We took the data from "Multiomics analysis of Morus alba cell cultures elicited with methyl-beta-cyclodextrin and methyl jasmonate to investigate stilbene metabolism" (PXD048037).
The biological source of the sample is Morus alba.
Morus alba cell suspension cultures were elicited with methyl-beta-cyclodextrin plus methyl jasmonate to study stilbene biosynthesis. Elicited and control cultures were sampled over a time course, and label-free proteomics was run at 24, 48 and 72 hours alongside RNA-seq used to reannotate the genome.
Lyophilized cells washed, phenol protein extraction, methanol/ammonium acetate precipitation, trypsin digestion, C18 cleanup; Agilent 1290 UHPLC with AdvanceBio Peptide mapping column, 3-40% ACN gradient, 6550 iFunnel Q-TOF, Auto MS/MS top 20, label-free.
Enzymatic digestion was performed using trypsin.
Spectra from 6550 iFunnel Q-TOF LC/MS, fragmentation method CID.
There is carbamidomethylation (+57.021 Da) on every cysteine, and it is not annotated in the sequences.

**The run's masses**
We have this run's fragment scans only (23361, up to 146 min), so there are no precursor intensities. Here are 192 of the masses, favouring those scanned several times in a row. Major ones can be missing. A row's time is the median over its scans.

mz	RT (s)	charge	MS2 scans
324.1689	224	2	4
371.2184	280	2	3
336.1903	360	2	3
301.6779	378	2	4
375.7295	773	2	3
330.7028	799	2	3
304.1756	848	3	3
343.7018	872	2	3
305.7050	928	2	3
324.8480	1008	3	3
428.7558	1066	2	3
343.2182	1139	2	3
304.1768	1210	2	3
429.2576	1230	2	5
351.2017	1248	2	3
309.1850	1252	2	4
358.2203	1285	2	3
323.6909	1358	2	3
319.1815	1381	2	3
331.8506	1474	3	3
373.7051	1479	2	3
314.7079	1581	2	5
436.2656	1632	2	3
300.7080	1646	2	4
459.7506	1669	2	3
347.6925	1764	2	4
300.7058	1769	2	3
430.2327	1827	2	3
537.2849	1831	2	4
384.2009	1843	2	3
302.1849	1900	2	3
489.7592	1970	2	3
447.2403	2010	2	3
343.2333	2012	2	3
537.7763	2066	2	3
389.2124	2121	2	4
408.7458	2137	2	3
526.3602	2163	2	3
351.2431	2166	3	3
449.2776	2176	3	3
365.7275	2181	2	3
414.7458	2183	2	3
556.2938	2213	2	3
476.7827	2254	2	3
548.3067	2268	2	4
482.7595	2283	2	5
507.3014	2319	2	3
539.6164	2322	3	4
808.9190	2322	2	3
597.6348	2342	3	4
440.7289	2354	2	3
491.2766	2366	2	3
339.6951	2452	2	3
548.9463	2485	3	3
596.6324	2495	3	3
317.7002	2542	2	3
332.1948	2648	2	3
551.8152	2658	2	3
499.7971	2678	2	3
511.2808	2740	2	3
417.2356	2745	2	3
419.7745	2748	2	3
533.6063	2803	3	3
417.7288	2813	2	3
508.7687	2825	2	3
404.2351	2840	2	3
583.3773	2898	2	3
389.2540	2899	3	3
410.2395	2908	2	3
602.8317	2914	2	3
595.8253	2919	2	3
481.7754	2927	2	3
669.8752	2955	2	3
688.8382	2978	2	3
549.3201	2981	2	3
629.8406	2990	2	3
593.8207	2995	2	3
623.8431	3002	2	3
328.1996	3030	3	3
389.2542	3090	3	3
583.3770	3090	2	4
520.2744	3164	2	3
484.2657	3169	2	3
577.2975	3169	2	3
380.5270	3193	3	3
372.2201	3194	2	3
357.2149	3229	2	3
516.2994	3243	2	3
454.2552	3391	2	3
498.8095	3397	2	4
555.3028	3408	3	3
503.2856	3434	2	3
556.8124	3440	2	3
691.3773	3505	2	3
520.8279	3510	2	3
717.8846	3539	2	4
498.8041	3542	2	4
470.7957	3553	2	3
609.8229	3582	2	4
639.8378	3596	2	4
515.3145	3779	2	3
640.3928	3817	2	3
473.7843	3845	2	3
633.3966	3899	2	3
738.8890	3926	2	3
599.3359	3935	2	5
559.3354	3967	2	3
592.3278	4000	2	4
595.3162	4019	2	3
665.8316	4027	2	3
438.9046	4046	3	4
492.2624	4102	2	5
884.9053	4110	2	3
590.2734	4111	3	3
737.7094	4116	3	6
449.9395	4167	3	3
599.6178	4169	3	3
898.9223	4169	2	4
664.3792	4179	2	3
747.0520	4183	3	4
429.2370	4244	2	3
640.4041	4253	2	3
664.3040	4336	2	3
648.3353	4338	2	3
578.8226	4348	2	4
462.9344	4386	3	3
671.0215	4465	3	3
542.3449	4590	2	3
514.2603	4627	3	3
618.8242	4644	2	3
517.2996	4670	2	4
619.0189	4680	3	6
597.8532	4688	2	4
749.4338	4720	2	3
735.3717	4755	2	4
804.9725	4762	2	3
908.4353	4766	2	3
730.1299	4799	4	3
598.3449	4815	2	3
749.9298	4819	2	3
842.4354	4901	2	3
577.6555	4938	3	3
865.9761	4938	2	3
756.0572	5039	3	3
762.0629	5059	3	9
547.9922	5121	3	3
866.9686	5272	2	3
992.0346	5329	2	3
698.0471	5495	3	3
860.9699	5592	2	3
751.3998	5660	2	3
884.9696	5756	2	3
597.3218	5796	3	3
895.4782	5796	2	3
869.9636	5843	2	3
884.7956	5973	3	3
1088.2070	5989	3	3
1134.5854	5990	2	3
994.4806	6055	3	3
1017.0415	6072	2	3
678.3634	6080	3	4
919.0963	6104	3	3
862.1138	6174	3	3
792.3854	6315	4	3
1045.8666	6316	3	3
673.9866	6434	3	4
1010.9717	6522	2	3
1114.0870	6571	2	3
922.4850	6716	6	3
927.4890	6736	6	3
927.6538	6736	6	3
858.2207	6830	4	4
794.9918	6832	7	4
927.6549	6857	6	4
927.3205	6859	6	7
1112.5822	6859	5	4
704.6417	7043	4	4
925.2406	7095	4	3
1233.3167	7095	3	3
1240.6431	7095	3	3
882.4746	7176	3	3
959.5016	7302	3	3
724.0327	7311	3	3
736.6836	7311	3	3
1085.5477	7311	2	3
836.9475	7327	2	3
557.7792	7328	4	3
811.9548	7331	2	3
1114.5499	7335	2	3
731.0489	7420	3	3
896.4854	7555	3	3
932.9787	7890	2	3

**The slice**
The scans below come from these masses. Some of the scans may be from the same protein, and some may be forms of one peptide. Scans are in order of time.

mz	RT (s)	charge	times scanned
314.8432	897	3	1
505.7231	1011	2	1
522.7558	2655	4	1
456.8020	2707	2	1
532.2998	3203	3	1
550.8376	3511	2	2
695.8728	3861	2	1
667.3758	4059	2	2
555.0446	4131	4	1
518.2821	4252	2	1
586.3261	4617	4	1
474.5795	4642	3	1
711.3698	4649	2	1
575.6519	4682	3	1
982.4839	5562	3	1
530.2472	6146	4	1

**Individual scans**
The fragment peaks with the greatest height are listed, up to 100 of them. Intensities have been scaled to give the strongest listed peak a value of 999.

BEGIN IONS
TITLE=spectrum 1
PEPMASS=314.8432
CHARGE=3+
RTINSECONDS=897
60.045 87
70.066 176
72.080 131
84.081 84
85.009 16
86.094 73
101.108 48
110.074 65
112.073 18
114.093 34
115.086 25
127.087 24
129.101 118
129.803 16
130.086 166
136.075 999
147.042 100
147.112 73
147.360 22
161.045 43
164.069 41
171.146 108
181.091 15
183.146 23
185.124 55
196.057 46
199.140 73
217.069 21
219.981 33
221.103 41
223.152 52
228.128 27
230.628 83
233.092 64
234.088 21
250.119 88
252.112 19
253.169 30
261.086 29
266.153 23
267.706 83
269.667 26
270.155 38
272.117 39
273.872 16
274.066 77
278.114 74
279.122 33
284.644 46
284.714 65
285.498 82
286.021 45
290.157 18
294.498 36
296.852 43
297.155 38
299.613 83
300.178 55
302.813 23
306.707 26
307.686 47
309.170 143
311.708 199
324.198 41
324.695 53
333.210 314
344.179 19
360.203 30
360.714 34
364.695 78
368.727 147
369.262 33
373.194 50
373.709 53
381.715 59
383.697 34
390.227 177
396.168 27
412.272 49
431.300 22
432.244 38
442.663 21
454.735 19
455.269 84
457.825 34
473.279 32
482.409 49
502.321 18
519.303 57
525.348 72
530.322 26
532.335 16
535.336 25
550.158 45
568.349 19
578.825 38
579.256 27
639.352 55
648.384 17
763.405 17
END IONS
Peak assignments: 70.066 = imm P, 84.081 = imm K-NH3, 86.094 = imm L/I, 101.108 = imm K, 110.074 = imm H, 129.101 = y1-H2O, 130.086 = y1-NH3, 136.075 = imm Y, 147.112 = y1, 250.119 = a2, 261.086 = b2-NH3, 278.114 = b2, 309.170 = parent-NH3+++, 324.695 = y5-NH3++, 333.210 = y5++, 381.715 = y6-NH3++, 390.227 = y6++, 455.269 = y3, 519.303 = int(PIHK[Carbamyl]), 568.349 = y4, 648.384 = y5-NH3
ID: YNPIHK[Carbamyl]K (probable, 85%); anything else (unlikely, 15%)
Source protein: glutathione transferase (L484_023664, W9RGX0, Morus notabilis)

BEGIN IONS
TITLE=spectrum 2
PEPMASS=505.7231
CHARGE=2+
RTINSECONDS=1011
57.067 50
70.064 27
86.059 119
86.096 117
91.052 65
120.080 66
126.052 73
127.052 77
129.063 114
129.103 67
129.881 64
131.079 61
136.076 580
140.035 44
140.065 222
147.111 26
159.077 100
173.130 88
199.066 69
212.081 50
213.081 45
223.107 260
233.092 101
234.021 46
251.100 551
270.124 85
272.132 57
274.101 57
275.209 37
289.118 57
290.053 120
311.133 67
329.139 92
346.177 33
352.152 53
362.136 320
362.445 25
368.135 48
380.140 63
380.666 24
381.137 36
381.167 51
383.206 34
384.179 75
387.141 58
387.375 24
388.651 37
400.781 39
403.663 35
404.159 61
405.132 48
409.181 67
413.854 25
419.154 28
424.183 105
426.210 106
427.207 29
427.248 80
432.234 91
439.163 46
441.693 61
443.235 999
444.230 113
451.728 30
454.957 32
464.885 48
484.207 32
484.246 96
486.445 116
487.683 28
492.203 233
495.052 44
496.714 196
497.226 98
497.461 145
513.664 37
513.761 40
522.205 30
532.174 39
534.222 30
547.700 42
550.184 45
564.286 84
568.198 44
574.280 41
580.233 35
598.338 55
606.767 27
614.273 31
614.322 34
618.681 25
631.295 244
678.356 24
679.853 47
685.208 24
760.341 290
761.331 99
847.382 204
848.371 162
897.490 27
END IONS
Peak assignments: 70.064 = imm P, 136.076 = imm Y, 223.107 = a2, 233.092 = b2-H2O, 251.100 = b2, 272.132 = y2-NH3, 274.101 = int(SEG), 346.177 = y3, 352.152 = a3, 362.136 = b3-H2O, 380.140 = b3, 380.666 = y7++, 419.154 = b4-H2O, 424.183 = y8++, 426.210 = y4-NH3, 443.235 = y4, 496.714 = parent-H2O++, 550.184 = b5-H2O, 568.198 = b5, 574.280 = y5, 614.273 = y6-NH3, 631.295 = y6, 760.341 = y7, 847.382 = y8
ID: YSEGMPGNR (confident, 99%)
Source protein: Serine hydroxymethyltransferase (L484_026837, W9RUJ2, Morus notabilis)

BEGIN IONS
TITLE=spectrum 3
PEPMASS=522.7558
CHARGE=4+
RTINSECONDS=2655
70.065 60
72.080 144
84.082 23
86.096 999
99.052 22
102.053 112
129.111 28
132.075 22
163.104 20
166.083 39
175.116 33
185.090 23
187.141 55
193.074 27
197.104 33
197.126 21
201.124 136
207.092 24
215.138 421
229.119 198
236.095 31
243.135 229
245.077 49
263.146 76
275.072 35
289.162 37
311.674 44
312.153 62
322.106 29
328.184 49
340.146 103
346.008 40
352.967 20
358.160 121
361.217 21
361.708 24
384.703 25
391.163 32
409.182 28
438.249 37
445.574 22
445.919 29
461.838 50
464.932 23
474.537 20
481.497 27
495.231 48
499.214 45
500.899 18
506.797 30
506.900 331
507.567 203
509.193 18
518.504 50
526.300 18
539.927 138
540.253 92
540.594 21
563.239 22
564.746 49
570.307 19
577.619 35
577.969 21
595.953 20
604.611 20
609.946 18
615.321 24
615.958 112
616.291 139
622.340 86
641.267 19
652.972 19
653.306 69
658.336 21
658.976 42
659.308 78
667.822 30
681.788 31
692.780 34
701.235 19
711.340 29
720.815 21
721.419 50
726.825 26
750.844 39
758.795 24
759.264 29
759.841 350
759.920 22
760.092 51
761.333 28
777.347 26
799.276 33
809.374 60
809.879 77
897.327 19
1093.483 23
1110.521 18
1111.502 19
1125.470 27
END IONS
Peak assignments: 70.065 = imm P, 72.080 = imm V, 86.096 = imm L/I, 129.111 = imm R, 175.116 = y1, 185.090 = int(PS), 197.126 = int(VP), 201.124 = int(DI-CO), 215.138 = a2, 229.119 = int(DI), 243.135 = b2, 245.077 = int(ED), 263.146 = y4++, 289.162 = y2, 311.674 = y5++, 312.153 = int(DVP), 328.184 = int(DIV), 340.146 = b3-H2O, 358.160 = b3, 409.182 = int(PSSH), 506.900 = y13+++, 518.504 = parent-NH3++++, 539.927 = y14+++, 570.307 = b5, 577.619 = y15+++, 615.958 = y16+++, 616.291 = y16+++ iso1, 622.340 = y5, 658.976 = y17+++, 659.308 = y17+++ iso1, 721.419 = y6, 750.844 = y13-H2O++, 759.841 = y13++, 809.374 = y14++, 809.879 = y14++ iso1, 1093.483 = y9-NH3, 1110.521 = y9
ID: LEDIVPSSHNCDVPHVNR (confident, 99%)
Source protein: Eukaryotic translation initiation factor 5A (L484_013212, W9S3D3, Morus notabilis)

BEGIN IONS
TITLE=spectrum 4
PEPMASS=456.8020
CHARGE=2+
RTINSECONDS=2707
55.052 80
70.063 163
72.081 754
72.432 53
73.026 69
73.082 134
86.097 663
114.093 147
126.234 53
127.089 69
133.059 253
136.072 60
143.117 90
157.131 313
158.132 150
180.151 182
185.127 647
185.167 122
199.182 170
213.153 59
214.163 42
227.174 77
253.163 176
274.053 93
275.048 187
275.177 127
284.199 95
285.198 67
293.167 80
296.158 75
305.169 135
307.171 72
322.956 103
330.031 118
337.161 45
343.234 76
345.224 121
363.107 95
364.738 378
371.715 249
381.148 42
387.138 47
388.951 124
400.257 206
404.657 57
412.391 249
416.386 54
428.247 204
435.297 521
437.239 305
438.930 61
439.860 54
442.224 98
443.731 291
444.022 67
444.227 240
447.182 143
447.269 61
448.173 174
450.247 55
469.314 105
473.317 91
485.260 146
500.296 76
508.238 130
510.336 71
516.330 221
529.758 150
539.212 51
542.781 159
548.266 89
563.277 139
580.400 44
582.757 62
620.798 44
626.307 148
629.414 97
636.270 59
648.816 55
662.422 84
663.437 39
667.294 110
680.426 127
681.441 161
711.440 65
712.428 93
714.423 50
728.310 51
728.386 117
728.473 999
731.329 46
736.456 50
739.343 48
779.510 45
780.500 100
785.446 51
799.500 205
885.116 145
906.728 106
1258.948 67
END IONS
Peak assignments: 72.081 = imm V, 86.097 = imm L/I, 157.131 = a2, 185.127 = b2, 284.199 = b3, 345.224 = y3, 364.738 = y6++, 400.257 = y7++, 516.330 = y4, 629.414 = y5, 711.440 = y6-NH3, 728.473 = y6, 799.500 = y7
ID: IAVIK[Carbamyl]AVR (possible, 50%); anything else (possible, 50%)
Source protein: 50S ribosomal protein L12-1 (L484_020519, W9SPV7, Morus notabilis), if the peptide is right

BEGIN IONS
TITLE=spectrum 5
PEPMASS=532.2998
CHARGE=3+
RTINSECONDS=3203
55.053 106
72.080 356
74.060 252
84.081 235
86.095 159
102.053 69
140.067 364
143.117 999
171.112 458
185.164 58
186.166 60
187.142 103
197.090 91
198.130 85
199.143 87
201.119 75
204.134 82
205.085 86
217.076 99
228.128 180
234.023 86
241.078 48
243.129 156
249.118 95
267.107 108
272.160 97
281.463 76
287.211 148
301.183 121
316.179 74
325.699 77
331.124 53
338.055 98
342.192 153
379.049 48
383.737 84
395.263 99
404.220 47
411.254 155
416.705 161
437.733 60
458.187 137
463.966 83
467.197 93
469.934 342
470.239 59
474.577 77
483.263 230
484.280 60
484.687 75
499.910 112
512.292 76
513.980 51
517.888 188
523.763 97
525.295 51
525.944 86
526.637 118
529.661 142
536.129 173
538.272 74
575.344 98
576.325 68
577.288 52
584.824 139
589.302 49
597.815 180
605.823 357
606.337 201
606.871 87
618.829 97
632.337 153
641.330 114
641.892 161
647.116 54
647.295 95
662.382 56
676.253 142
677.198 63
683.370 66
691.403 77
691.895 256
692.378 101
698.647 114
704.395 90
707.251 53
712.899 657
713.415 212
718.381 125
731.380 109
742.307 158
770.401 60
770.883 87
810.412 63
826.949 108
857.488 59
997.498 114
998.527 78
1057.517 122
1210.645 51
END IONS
Peak assignments: 72.080 = imm V, 74.060 = y1++, 84.081 = imm K-NH3, 86.095 = imm L/I, 143.117 = a2, 171.112 = b2, 204.134 = y2, 272.160 = b3, 470.239 = y4, 526.637 = parent-NH3+++, 605.823 = y10++, 641.330 = y5, 662.382 = y11++, 704.395 = y12-NH3++, 712.899 = y12++, 713.415 = b7, 1210.645 = y10
ID: AVTITLNIQK[Carbamyl]EHGK (likely, 70%); AVTITLNIQKEHGK[Carbamyl] (unlikely, 20%)
Positional isomers that this scan does not fully resolve.
Source protein: Serine hydroxymethyltransferase (L484_026837, W9RUJ2, Morus notabilis)

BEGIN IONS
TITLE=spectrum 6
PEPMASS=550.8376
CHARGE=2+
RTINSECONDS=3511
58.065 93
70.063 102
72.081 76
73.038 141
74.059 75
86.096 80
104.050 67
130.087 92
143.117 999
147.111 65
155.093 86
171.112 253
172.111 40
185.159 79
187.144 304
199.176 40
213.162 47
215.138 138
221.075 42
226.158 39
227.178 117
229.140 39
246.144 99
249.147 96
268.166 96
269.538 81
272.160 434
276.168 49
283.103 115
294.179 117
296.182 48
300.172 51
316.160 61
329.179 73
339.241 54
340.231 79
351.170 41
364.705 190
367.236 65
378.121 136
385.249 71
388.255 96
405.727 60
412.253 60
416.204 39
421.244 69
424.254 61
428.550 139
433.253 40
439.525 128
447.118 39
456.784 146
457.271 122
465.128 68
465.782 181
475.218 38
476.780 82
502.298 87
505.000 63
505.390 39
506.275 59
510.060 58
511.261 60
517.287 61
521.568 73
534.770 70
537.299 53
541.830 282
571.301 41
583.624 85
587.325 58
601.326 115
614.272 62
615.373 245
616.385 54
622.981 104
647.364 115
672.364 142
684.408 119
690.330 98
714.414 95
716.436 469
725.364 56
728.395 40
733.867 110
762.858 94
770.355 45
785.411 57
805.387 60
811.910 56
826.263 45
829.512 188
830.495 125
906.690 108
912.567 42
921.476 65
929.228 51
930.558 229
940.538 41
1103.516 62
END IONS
Peak assignments: 72.081 = imm V, 74.059 = imm T, 86.096 = imm L/I, 130.087 = y1-NH3, 143.117 = a2, 147.111 = y1, 171.112 = b2, 187.144 = int(TI-CO), 215.138 = int(TI), 272.160 = b3, 329.179 = int(TLN), 367.236 = b4-H2O, 385.249 = b4, 388.255 = y3, 456.784 = y8-H2O++, 457.271 = y8-NH3++, 465.782 = y8++, 502.298 = y4, 541.830 = parent-H2O++, 615.373 = y5, 716.436 = y6, 829.512 = y7, 930.558 = y8
ID: AVTITLNIQK (confident, 99%)
Source protein: Serine hydroxymethyltransferase (L484_026837, W9RUJ2, Morus notabilis)

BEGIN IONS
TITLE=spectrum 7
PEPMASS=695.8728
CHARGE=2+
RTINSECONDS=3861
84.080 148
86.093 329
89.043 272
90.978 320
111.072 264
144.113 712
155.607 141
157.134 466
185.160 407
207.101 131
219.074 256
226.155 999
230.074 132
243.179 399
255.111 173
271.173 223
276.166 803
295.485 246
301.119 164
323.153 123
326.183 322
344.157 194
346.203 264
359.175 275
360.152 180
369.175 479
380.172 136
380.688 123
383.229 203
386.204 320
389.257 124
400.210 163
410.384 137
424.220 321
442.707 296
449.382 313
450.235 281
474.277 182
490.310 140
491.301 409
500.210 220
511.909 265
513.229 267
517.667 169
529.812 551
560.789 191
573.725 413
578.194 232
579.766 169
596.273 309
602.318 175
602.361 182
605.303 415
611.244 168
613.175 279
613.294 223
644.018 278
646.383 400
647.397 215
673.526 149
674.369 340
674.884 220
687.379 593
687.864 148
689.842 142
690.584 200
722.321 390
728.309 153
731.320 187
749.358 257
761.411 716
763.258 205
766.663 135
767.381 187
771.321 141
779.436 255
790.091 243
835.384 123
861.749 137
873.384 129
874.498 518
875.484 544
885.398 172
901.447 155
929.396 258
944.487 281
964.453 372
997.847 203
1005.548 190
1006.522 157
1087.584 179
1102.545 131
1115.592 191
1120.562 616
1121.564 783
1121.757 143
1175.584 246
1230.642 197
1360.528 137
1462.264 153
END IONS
Peak assignments: 86.093 = imm L/I, 144.113 = a1, 243.179 = a2, 271.173 = b2, 276.166 = y2, 369.175 = b3-NH3, 386.204 = b3, 389.257 = y3, 442.707 = b8-NH3++, 500.210 = b4-NH3, 560.789 = y10++, 613.294 = b5-NH3, 646.383 = y6, 761.411 = y7, 874.498 = y8, 901.447 = b8, 1005.548 = y9, 1087.584 = a10, 1102.545 = y10-H2O, 1115.592 = b10, 1120.562 = y10, 1121.564 = y10 iso1
ID: K[Carbamyl]VDMLDGVTITR (probable, 90%)
Source protein: 60S ribosomal protein L9 (L484_000672, W9SMP3, Morus notabilis)

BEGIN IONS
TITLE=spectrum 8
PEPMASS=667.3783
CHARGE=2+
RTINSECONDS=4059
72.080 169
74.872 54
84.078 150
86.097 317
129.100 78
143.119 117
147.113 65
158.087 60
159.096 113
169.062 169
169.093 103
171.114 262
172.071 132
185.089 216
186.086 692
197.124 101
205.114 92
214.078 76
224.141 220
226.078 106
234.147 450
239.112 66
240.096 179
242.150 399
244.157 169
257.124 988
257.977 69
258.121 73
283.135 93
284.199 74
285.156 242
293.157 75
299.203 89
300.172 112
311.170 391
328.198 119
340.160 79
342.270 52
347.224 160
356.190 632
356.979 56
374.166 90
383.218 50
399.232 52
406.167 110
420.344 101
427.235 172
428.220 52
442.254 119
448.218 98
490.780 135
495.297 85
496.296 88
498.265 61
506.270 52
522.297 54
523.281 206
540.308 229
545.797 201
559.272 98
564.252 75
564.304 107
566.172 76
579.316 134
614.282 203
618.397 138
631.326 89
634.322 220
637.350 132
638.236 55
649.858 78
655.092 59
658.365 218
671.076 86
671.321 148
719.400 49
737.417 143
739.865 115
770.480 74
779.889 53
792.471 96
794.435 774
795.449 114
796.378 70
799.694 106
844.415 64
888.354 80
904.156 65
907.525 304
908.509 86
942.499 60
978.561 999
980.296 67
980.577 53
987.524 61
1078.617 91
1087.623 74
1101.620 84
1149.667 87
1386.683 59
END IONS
Peak assignments: 72.080 = imm V, 86.097 = imm L/I, 143.119 = int(AV-CO), 147.113 = y1, 169.062 = b2-NH3, 171.114 = int(AV), 172.071 = int(GN), 186.086 = b2, 234.147 = y2, 239.112 = b3-H2O, 240.096 = b3-NH3, 242.150 = int(AVA), 257.124 = b3, 285.156 = int(NAV), 328.198 = a4, 347.224 = y3, 356.190 = b4, 399.232 = a5, 427.235 = b5, 448.218 = int(LGNY), 522.297 = b6-H2O, 523.281 = b6-NH3, 540.308 = b6, 579.316 = b7-H2O, 658.365 = parent-H2O++, 719.400 = y6-H2O, 737.417 = y6, 794.435 = y7, 907.525 = y8, 978.561 = y9, 987.524 = b10
ID: ANAVALGNYLISK (confident, 99%)
Source protein: Serine hydroxymethyltransferase (L484_026837, W9RUJ2, Morus notabilis)

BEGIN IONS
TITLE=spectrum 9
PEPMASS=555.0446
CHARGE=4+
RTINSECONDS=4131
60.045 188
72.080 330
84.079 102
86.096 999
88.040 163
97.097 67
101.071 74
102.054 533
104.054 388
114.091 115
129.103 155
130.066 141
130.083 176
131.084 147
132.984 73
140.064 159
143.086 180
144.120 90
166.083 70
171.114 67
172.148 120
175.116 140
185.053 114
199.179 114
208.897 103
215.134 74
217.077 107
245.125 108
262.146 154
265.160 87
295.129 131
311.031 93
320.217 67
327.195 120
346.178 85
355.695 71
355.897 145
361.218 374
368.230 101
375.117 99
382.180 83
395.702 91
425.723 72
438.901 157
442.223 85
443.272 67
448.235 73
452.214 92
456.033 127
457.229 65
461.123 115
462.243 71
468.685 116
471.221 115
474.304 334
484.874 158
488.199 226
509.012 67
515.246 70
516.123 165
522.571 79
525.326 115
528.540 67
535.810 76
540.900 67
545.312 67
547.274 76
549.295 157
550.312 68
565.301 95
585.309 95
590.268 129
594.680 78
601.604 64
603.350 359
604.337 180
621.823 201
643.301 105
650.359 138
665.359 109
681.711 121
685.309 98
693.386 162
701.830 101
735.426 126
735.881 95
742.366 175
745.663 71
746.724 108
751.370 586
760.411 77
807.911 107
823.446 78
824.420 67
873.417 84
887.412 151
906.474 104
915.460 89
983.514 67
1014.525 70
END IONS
Peak assignments: 60.045 = a1, 72.080 = imm V, 84.079 = imm K-NH3, 86.096 = imm L/I, 88.040 = imm D, 102.054 = imm E, 166.083 = b3++, 175.116 = y1, 185.053 = b2-H2O, 245.125 = y2-NH3, 361.218 = y3, 457.229 = int(DELV), 474.304 = y4, 603.350 = y5, 621.823 = b11++, 742.366 = b14-H2O++, 751.370 = b14++, 807.911 = b15++, 915.460 = b8
ID: SDKVKDELVLDGSDIELVSR (probable, 90%)
Source protein: 60S ribosomal protein L9 (L484_000672, W9SMP3, Morus notabilis)

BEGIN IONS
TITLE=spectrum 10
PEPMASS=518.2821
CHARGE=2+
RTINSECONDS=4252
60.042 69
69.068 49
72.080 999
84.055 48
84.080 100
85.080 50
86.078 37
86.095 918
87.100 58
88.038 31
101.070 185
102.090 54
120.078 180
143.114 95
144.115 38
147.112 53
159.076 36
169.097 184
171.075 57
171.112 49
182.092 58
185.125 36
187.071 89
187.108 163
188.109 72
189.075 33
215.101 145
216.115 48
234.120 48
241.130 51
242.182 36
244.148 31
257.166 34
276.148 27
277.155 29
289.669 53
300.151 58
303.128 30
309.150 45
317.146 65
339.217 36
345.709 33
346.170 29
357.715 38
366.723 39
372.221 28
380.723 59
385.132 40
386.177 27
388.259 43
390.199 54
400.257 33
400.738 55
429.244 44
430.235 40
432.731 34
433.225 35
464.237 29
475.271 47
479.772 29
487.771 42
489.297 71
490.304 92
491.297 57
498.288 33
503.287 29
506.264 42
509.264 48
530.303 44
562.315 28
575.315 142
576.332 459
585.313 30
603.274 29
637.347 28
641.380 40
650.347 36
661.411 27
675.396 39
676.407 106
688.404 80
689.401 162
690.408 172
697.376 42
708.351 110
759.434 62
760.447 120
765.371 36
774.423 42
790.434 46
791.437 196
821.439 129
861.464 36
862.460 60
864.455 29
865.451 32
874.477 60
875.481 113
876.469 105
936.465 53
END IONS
Peak assignments: 72.080 = imm V, 84.080 = imm K-NH3, 86.095 = imm L/I, 101.070 = imm Q, 120.078 = imm F, 147.112 = y1, 171.112 = b2, 242.182 = a3, 390.199 = y3, 432.731 = y7++, 503.287 = y4, 509.264 = parent-NH3++, 650.347 = y5, 765.371 = y6, 864.455 = y7, 865.451 = y7 iso1
ID: GLVDFLQDK isolated at M+1 (possible, 50%); anything else (possible, 50%)
Source protein: 50S ribosomal protein L12-1 (L484_020519, W9SPV7, Morus notabilis), if the peptide is right

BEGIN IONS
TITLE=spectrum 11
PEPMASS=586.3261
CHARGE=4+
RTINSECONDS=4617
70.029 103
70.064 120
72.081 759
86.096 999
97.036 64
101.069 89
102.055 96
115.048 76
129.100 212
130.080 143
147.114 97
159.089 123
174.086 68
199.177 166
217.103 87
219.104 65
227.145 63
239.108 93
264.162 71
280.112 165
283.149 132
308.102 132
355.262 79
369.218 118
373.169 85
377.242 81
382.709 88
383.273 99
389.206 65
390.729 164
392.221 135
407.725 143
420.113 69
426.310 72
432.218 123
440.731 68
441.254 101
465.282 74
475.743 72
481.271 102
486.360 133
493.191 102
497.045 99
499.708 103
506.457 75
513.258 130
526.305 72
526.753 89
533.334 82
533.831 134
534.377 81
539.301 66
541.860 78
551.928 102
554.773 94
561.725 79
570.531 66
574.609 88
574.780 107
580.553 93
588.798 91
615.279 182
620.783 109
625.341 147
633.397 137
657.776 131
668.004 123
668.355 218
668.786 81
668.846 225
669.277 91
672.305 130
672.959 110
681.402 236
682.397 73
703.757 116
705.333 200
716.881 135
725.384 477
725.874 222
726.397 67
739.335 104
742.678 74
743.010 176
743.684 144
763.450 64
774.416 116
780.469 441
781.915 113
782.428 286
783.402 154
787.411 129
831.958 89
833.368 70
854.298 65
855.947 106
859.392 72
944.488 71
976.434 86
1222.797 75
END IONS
Peak assignments: 70.064 = imm P, 72.081 = imm V, 86.096 = imm L/I, 102.055 = imm E, 147.114 = y1, 373.169 = int(EKD), 383.273 = b3, 533.334 = y5, 539.301 = b10-NH3++, 668.355 = y12++, 681.402 = b6, 716.881 = y13-NH3++, 725.384 = y13++, 763.450 = b7-NH3, 780.469 = b7, 781.915 = y14++, 782.428 = b14++, 855.947 = b15++
ID: IRLPSNVLNSPEKDFVISSVK (probable, 90%)
Source protein: ER membrane protein complex subunit 10 (L484_005580, W9S3W5, Morus notabilis)

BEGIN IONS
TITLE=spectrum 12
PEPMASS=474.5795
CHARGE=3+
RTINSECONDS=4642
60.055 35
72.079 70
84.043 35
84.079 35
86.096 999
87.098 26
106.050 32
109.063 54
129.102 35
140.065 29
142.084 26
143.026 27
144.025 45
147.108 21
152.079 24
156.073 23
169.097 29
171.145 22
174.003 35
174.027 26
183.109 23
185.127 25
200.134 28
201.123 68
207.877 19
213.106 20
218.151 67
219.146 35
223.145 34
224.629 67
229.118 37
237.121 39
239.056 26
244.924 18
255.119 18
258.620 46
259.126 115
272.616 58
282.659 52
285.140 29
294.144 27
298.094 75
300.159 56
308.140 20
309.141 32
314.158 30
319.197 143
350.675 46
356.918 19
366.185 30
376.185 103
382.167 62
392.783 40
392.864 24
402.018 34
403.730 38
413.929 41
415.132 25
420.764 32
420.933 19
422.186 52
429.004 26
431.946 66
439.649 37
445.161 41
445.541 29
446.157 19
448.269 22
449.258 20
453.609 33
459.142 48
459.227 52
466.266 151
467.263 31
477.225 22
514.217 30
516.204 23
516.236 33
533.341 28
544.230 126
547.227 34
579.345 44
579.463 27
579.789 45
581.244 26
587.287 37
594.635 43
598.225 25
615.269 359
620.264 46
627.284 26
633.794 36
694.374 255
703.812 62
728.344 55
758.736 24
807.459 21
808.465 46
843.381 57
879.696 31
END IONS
Peak assignments: 72.079 = imm V, 84.079 = imm K-NH3, 86.096 = imm L/I, 129.102 = y1-H2O, 185.127 = int(AI), 201.123 = y2-NH3, 218.151 = y2, 224.629 = y4-H2O++, 229.118 = int(ID), 272.616 = b4++, 298.094 = b2, 308.140 = b5++, 319.197 = y3, 376.185 = int(DIF), 422.186 = b7++, 445.161 = b3, 466.266 = y4, 516.236 = a4, 544.230 = b4, 579.345 = y5, 615.269 = b5, 694.374 = y6, 728.344 = b6, 807.459 = y7, 843.381 = b7
ID: CHFVAIDIFTAK (confident, 99%)
Source protein: Eukaryotic translation initiation factor 5A (L484_013212, W9S3D3, Morus notabilis)

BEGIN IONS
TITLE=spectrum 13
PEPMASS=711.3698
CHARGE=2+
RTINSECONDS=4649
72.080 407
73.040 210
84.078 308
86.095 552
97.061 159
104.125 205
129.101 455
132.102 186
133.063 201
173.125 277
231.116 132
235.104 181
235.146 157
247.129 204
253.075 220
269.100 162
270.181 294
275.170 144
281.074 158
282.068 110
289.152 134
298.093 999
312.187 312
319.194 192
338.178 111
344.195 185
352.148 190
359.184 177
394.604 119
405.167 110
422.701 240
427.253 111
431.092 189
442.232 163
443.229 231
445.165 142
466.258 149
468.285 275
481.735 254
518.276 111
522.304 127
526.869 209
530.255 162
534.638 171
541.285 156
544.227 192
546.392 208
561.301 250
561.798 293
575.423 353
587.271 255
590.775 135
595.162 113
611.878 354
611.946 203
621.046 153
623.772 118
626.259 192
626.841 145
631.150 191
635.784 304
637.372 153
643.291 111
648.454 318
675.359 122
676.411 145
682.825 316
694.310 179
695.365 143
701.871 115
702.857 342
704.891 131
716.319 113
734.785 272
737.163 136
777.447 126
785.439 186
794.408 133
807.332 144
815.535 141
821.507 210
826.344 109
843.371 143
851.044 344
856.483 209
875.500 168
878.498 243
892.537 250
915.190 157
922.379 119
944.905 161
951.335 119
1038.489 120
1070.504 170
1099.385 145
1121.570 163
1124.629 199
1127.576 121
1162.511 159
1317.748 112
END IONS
Same neutral mass as scan 12, at another charge and at about the same time. Shared peaks include that scan's b2, b3, b4, b7, y3 and y4.
Peak assignments: 72.080 = imm V, 86.095 = imm L/I, 129.101 = y1-H2O, 298.093 = b2, 319.194 = y3, 445.165 = b3, 466.258 = y4, 544.227 = b4, 702.857 = parent-NH3++, 843.371 = b7, 878.498 = y8, 1124.629 = y10
ID: CHFVAIDIFTAK (confident, 99%)
Source protein: Eukaryotic translation initiation factor 5A (L484_013212, W9S3D3, Morus notabilis)

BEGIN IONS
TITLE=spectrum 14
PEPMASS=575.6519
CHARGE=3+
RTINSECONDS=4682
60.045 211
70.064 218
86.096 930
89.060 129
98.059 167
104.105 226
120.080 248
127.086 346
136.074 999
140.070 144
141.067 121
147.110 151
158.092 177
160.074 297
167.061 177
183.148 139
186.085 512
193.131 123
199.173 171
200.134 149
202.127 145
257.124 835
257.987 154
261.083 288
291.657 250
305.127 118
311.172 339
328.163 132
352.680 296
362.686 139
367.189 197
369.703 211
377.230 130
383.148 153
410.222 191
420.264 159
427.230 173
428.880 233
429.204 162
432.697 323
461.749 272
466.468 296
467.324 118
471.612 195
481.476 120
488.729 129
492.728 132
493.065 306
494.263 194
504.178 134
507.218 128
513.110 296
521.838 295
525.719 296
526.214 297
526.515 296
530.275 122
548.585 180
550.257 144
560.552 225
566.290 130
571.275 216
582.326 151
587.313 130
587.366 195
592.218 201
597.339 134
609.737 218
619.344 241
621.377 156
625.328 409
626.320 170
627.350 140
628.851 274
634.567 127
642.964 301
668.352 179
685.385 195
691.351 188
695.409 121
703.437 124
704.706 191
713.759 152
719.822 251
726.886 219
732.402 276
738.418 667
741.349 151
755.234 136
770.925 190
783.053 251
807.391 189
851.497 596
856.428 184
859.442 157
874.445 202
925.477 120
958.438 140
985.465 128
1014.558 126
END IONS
Compared with scan 8, the neutral mass is about 391.19 Da heavier. Shared peaks include that scan's b2, b3, b5 and y1. Moved by the same mass: scan 8's y2 to 625.328 (y5 here), y3 to 738.418 (y6 here).
Peak assignments: 60.045 = imm S, 86.096 = imm L/I, 136.074 = imm Y, 147.110 = y1, 158.092 = a2, 186.085 = b2, 257.124 = b3, 427.230 = b5, 597.339 = b7, 625.328 = y5, 685.385 = y12++, 738.418 = y6, 851.497 = y7, 856.428 = b9-H2O, 874.445 = b9, 1014.558 = y8
ID: ANAVALGNYLISK[Carbamyl]GYK (likely, 70%); ANAVALGNYLISKGYK[Carbamyl] (unlikely, 15%)
Positional isomers that this scan does not fully resolve.
Source protein: Serine hydroxymethyltransferase (L484_026837, W9RUJ2, Morus notabilis)

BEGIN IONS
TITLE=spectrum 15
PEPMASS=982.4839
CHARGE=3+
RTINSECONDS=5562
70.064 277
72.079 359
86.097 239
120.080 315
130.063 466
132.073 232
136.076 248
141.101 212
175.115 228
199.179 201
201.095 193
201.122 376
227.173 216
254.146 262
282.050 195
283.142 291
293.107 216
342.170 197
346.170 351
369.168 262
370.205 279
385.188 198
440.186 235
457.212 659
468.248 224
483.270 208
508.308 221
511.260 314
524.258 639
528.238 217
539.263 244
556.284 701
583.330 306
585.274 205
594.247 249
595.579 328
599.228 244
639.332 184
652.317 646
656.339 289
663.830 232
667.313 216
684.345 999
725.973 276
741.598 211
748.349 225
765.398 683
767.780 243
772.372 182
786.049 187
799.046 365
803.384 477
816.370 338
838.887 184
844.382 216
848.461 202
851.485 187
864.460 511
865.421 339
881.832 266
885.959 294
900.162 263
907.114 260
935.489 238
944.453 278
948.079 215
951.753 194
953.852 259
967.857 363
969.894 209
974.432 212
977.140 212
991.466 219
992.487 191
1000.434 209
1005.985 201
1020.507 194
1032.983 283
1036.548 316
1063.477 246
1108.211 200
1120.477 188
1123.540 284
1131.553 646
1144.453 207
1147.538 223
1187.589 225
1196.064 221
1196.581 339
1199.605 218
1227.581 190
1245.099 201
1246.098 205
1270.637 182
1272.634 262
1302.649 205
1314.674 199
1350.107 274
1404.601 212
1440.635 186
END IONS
Peak assignments: 70.064 = imm P, 72.079 = imm V, 86.097 = imm L/I, 120.080 = imm F, 136.076 = imm Y, 175.115 = y1, 370.205 = int(GVNV), 440.186 = b4-NH3, 457.212 = b4, 468.248 = y8++, 524.258 = y4, 539.263 = b5-NH3, 556.284 = b5, 652.317 = y5, 667.313 = b6-NH3, 684.345 = b6, 765.398 = y6, 864.460 = y7, 885.959 = y16++, 935.489 = y8, 944.453 = b8, 992.487 = y19-H2O++, 1036.548 = y9, 1131.553 = y21++, 1199.605 = y10, 1245.099 = y23++, 1270.637 = y11, 1440.635 = b14-NH3
ID: WGVNVQPYSGSPANFAAYTAVLQPHDR (confident, 99%)
Source protein: Serine hydroxymethyltransferase (L484_026837, W9RUJ2, Morus notabilis)

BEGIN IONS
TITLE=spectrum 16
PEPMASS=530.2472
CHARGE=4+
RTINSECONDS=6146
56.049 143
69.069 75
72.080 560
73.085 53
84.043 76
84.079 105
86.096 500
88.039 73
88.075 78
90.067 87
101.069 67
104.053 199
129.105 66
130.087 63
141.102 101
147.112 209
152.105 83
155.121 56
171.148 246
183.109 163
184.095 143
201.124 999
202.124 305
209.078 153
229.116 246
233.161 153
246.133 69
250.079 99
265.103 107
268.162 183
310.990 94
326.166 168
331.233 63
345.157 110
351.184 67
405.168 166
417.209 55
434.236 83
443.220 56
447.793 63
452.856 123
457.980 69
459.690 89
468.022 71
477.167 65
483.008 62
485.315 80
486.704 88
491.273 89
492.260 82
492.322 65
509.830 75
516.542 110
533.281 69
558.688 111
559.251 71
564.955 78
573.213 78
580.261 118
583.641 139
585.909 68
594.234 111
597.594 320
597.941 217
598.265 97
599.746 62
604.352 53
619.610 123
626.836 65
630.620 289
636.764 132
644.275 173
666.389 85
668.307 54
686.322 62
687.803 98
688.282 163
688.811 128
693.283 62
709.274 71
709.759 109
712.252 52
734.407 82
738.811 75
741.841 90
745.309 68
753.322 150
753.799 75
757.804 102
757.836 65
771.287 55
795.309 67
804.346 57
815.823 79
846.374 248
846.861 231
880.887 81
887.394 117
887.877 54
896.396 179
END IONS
Peak assignments: 72.080 = imm V, 73.085 = imm V iso1, 84.043 = imm E-H2O, 86.096 = imm L/I, 88.039 = a1, 104.053 = imm M, 130.087 = y1-NH3, 147.112 = y1, 201.124 = a2, 229.116 = b2, 246.133 = y4++, 331.233 = y3, 345.157 = int(ICA), 491.273 = y4, 599.746 = y10-H2O++, 604.352 = y5, 644.275 = y11++, 687.803 = y12++, 753.322 = y13++, 846.374 = y15++, 887.394 = y16-NH3++
ID: DLVVSVMSAMGEEQICALK with a potassium ion in place of a proton (+37.956 Da) (unlocalised) (probable, 90%)
Source protein: Eukaryotic translation initiation factor 5A (L484_013212, W9S3D3, Morus notabilis)

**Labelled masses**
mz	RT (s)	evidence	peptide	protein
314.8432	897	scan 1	YNPIHK[Carbamyl]K	glutathione transferase (W9RGX0)
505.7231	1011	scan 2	YSEGMPGNR	Serine hydroxymethyltransferase (W9RUJ2)
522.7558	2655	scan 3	LEDIVPSSHNCDVPHVNR	Eukaryotic translation initiation factor 5A (W9S3D3)
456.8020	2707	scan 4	IAVIK[Carbamyl]AVR (uncertain)	50S ribosomal protein L12-1 (W9SPV7), if the peptide is right
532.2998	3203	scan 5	AVTITLNIQK[Carbamyl]EHGK (site uncertain)	Serine hydroxymethyltransferase (W9RUJ2)
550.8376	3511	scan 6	AVTITLNIQK	Serine hydroxymethyltransferase (W9RUJ2)
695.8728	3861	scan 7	K[Carbamyl]VDMLDGVTITR	60S ribosomal protein L9 (W9SMP3)
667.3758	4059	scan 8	ANAVALGNYLISK	Serine hydroxymethyltransferase (W9RUJ2)
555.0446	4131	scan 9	SDKVKDELVLDGSDIELVSR	60S ribosomal protein L9 (W9SMP3)
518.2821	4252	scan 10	GLVDFLQDK isolated at M+1 (only a guess)	50S ribosomal protein L12-1 (W9SPV7), if the peptide is right
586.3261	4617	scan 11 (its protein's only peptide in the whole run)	IRLPSNVLNSPEKDFVISSVK	ER membrane protein complex subunit 10 (W9S3W5) (rests on one peptide)
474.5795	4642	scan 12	CHFVAIDIFTAK	Eukaryotic translation initiation factor 5A (W9S3D3)
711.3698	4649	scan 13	CHFVAIDIFTAK	Eukaryotic translation initiation factor 5A (W9S3D3)
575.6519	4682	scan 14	ANAVALGNYLISK[Carbamyl]GYK (site uncertain)	Serine hydroxymethyltransferase (W9RUJ2)
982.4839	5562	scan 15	WGVNVQPYSGSPANFAAYTAVLQPHDR	Serine hydroxymethyltransferase (W9RUJ2)
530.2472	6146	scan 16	DLVVSVMSAMGEEQICALK plus a potassium ion in place of a proton (+37.956 Da), site not determined	Eukaryotic translation initiation factor 5A (W9S3D3)

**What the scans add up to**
- Scans 2, 5, 6, 8, 14 and 15: 6 peptides of Serine hydroxymethyltransferase (L484_026837, W9RUJ2, Morus notabilis). These scans cover residues 59-67, 97-123, 320-335 and 415-428 of its 471 residues.
- Scans 3, 12, 13 and 16: 3 peptides of Eukaryotic translation initiation factor 5A (L484_013212, W9S3D3, Morus notabilis). These scans cover residues 58-69, 71-88 and 136-154 of its 160 residues.
- Scans 7 and 9: 2 peptides of 60S ribosomal protein L9 (L484_000672, W9SMP3, Morus notabilis). These scans cover residues 128-159 of its 194 residues.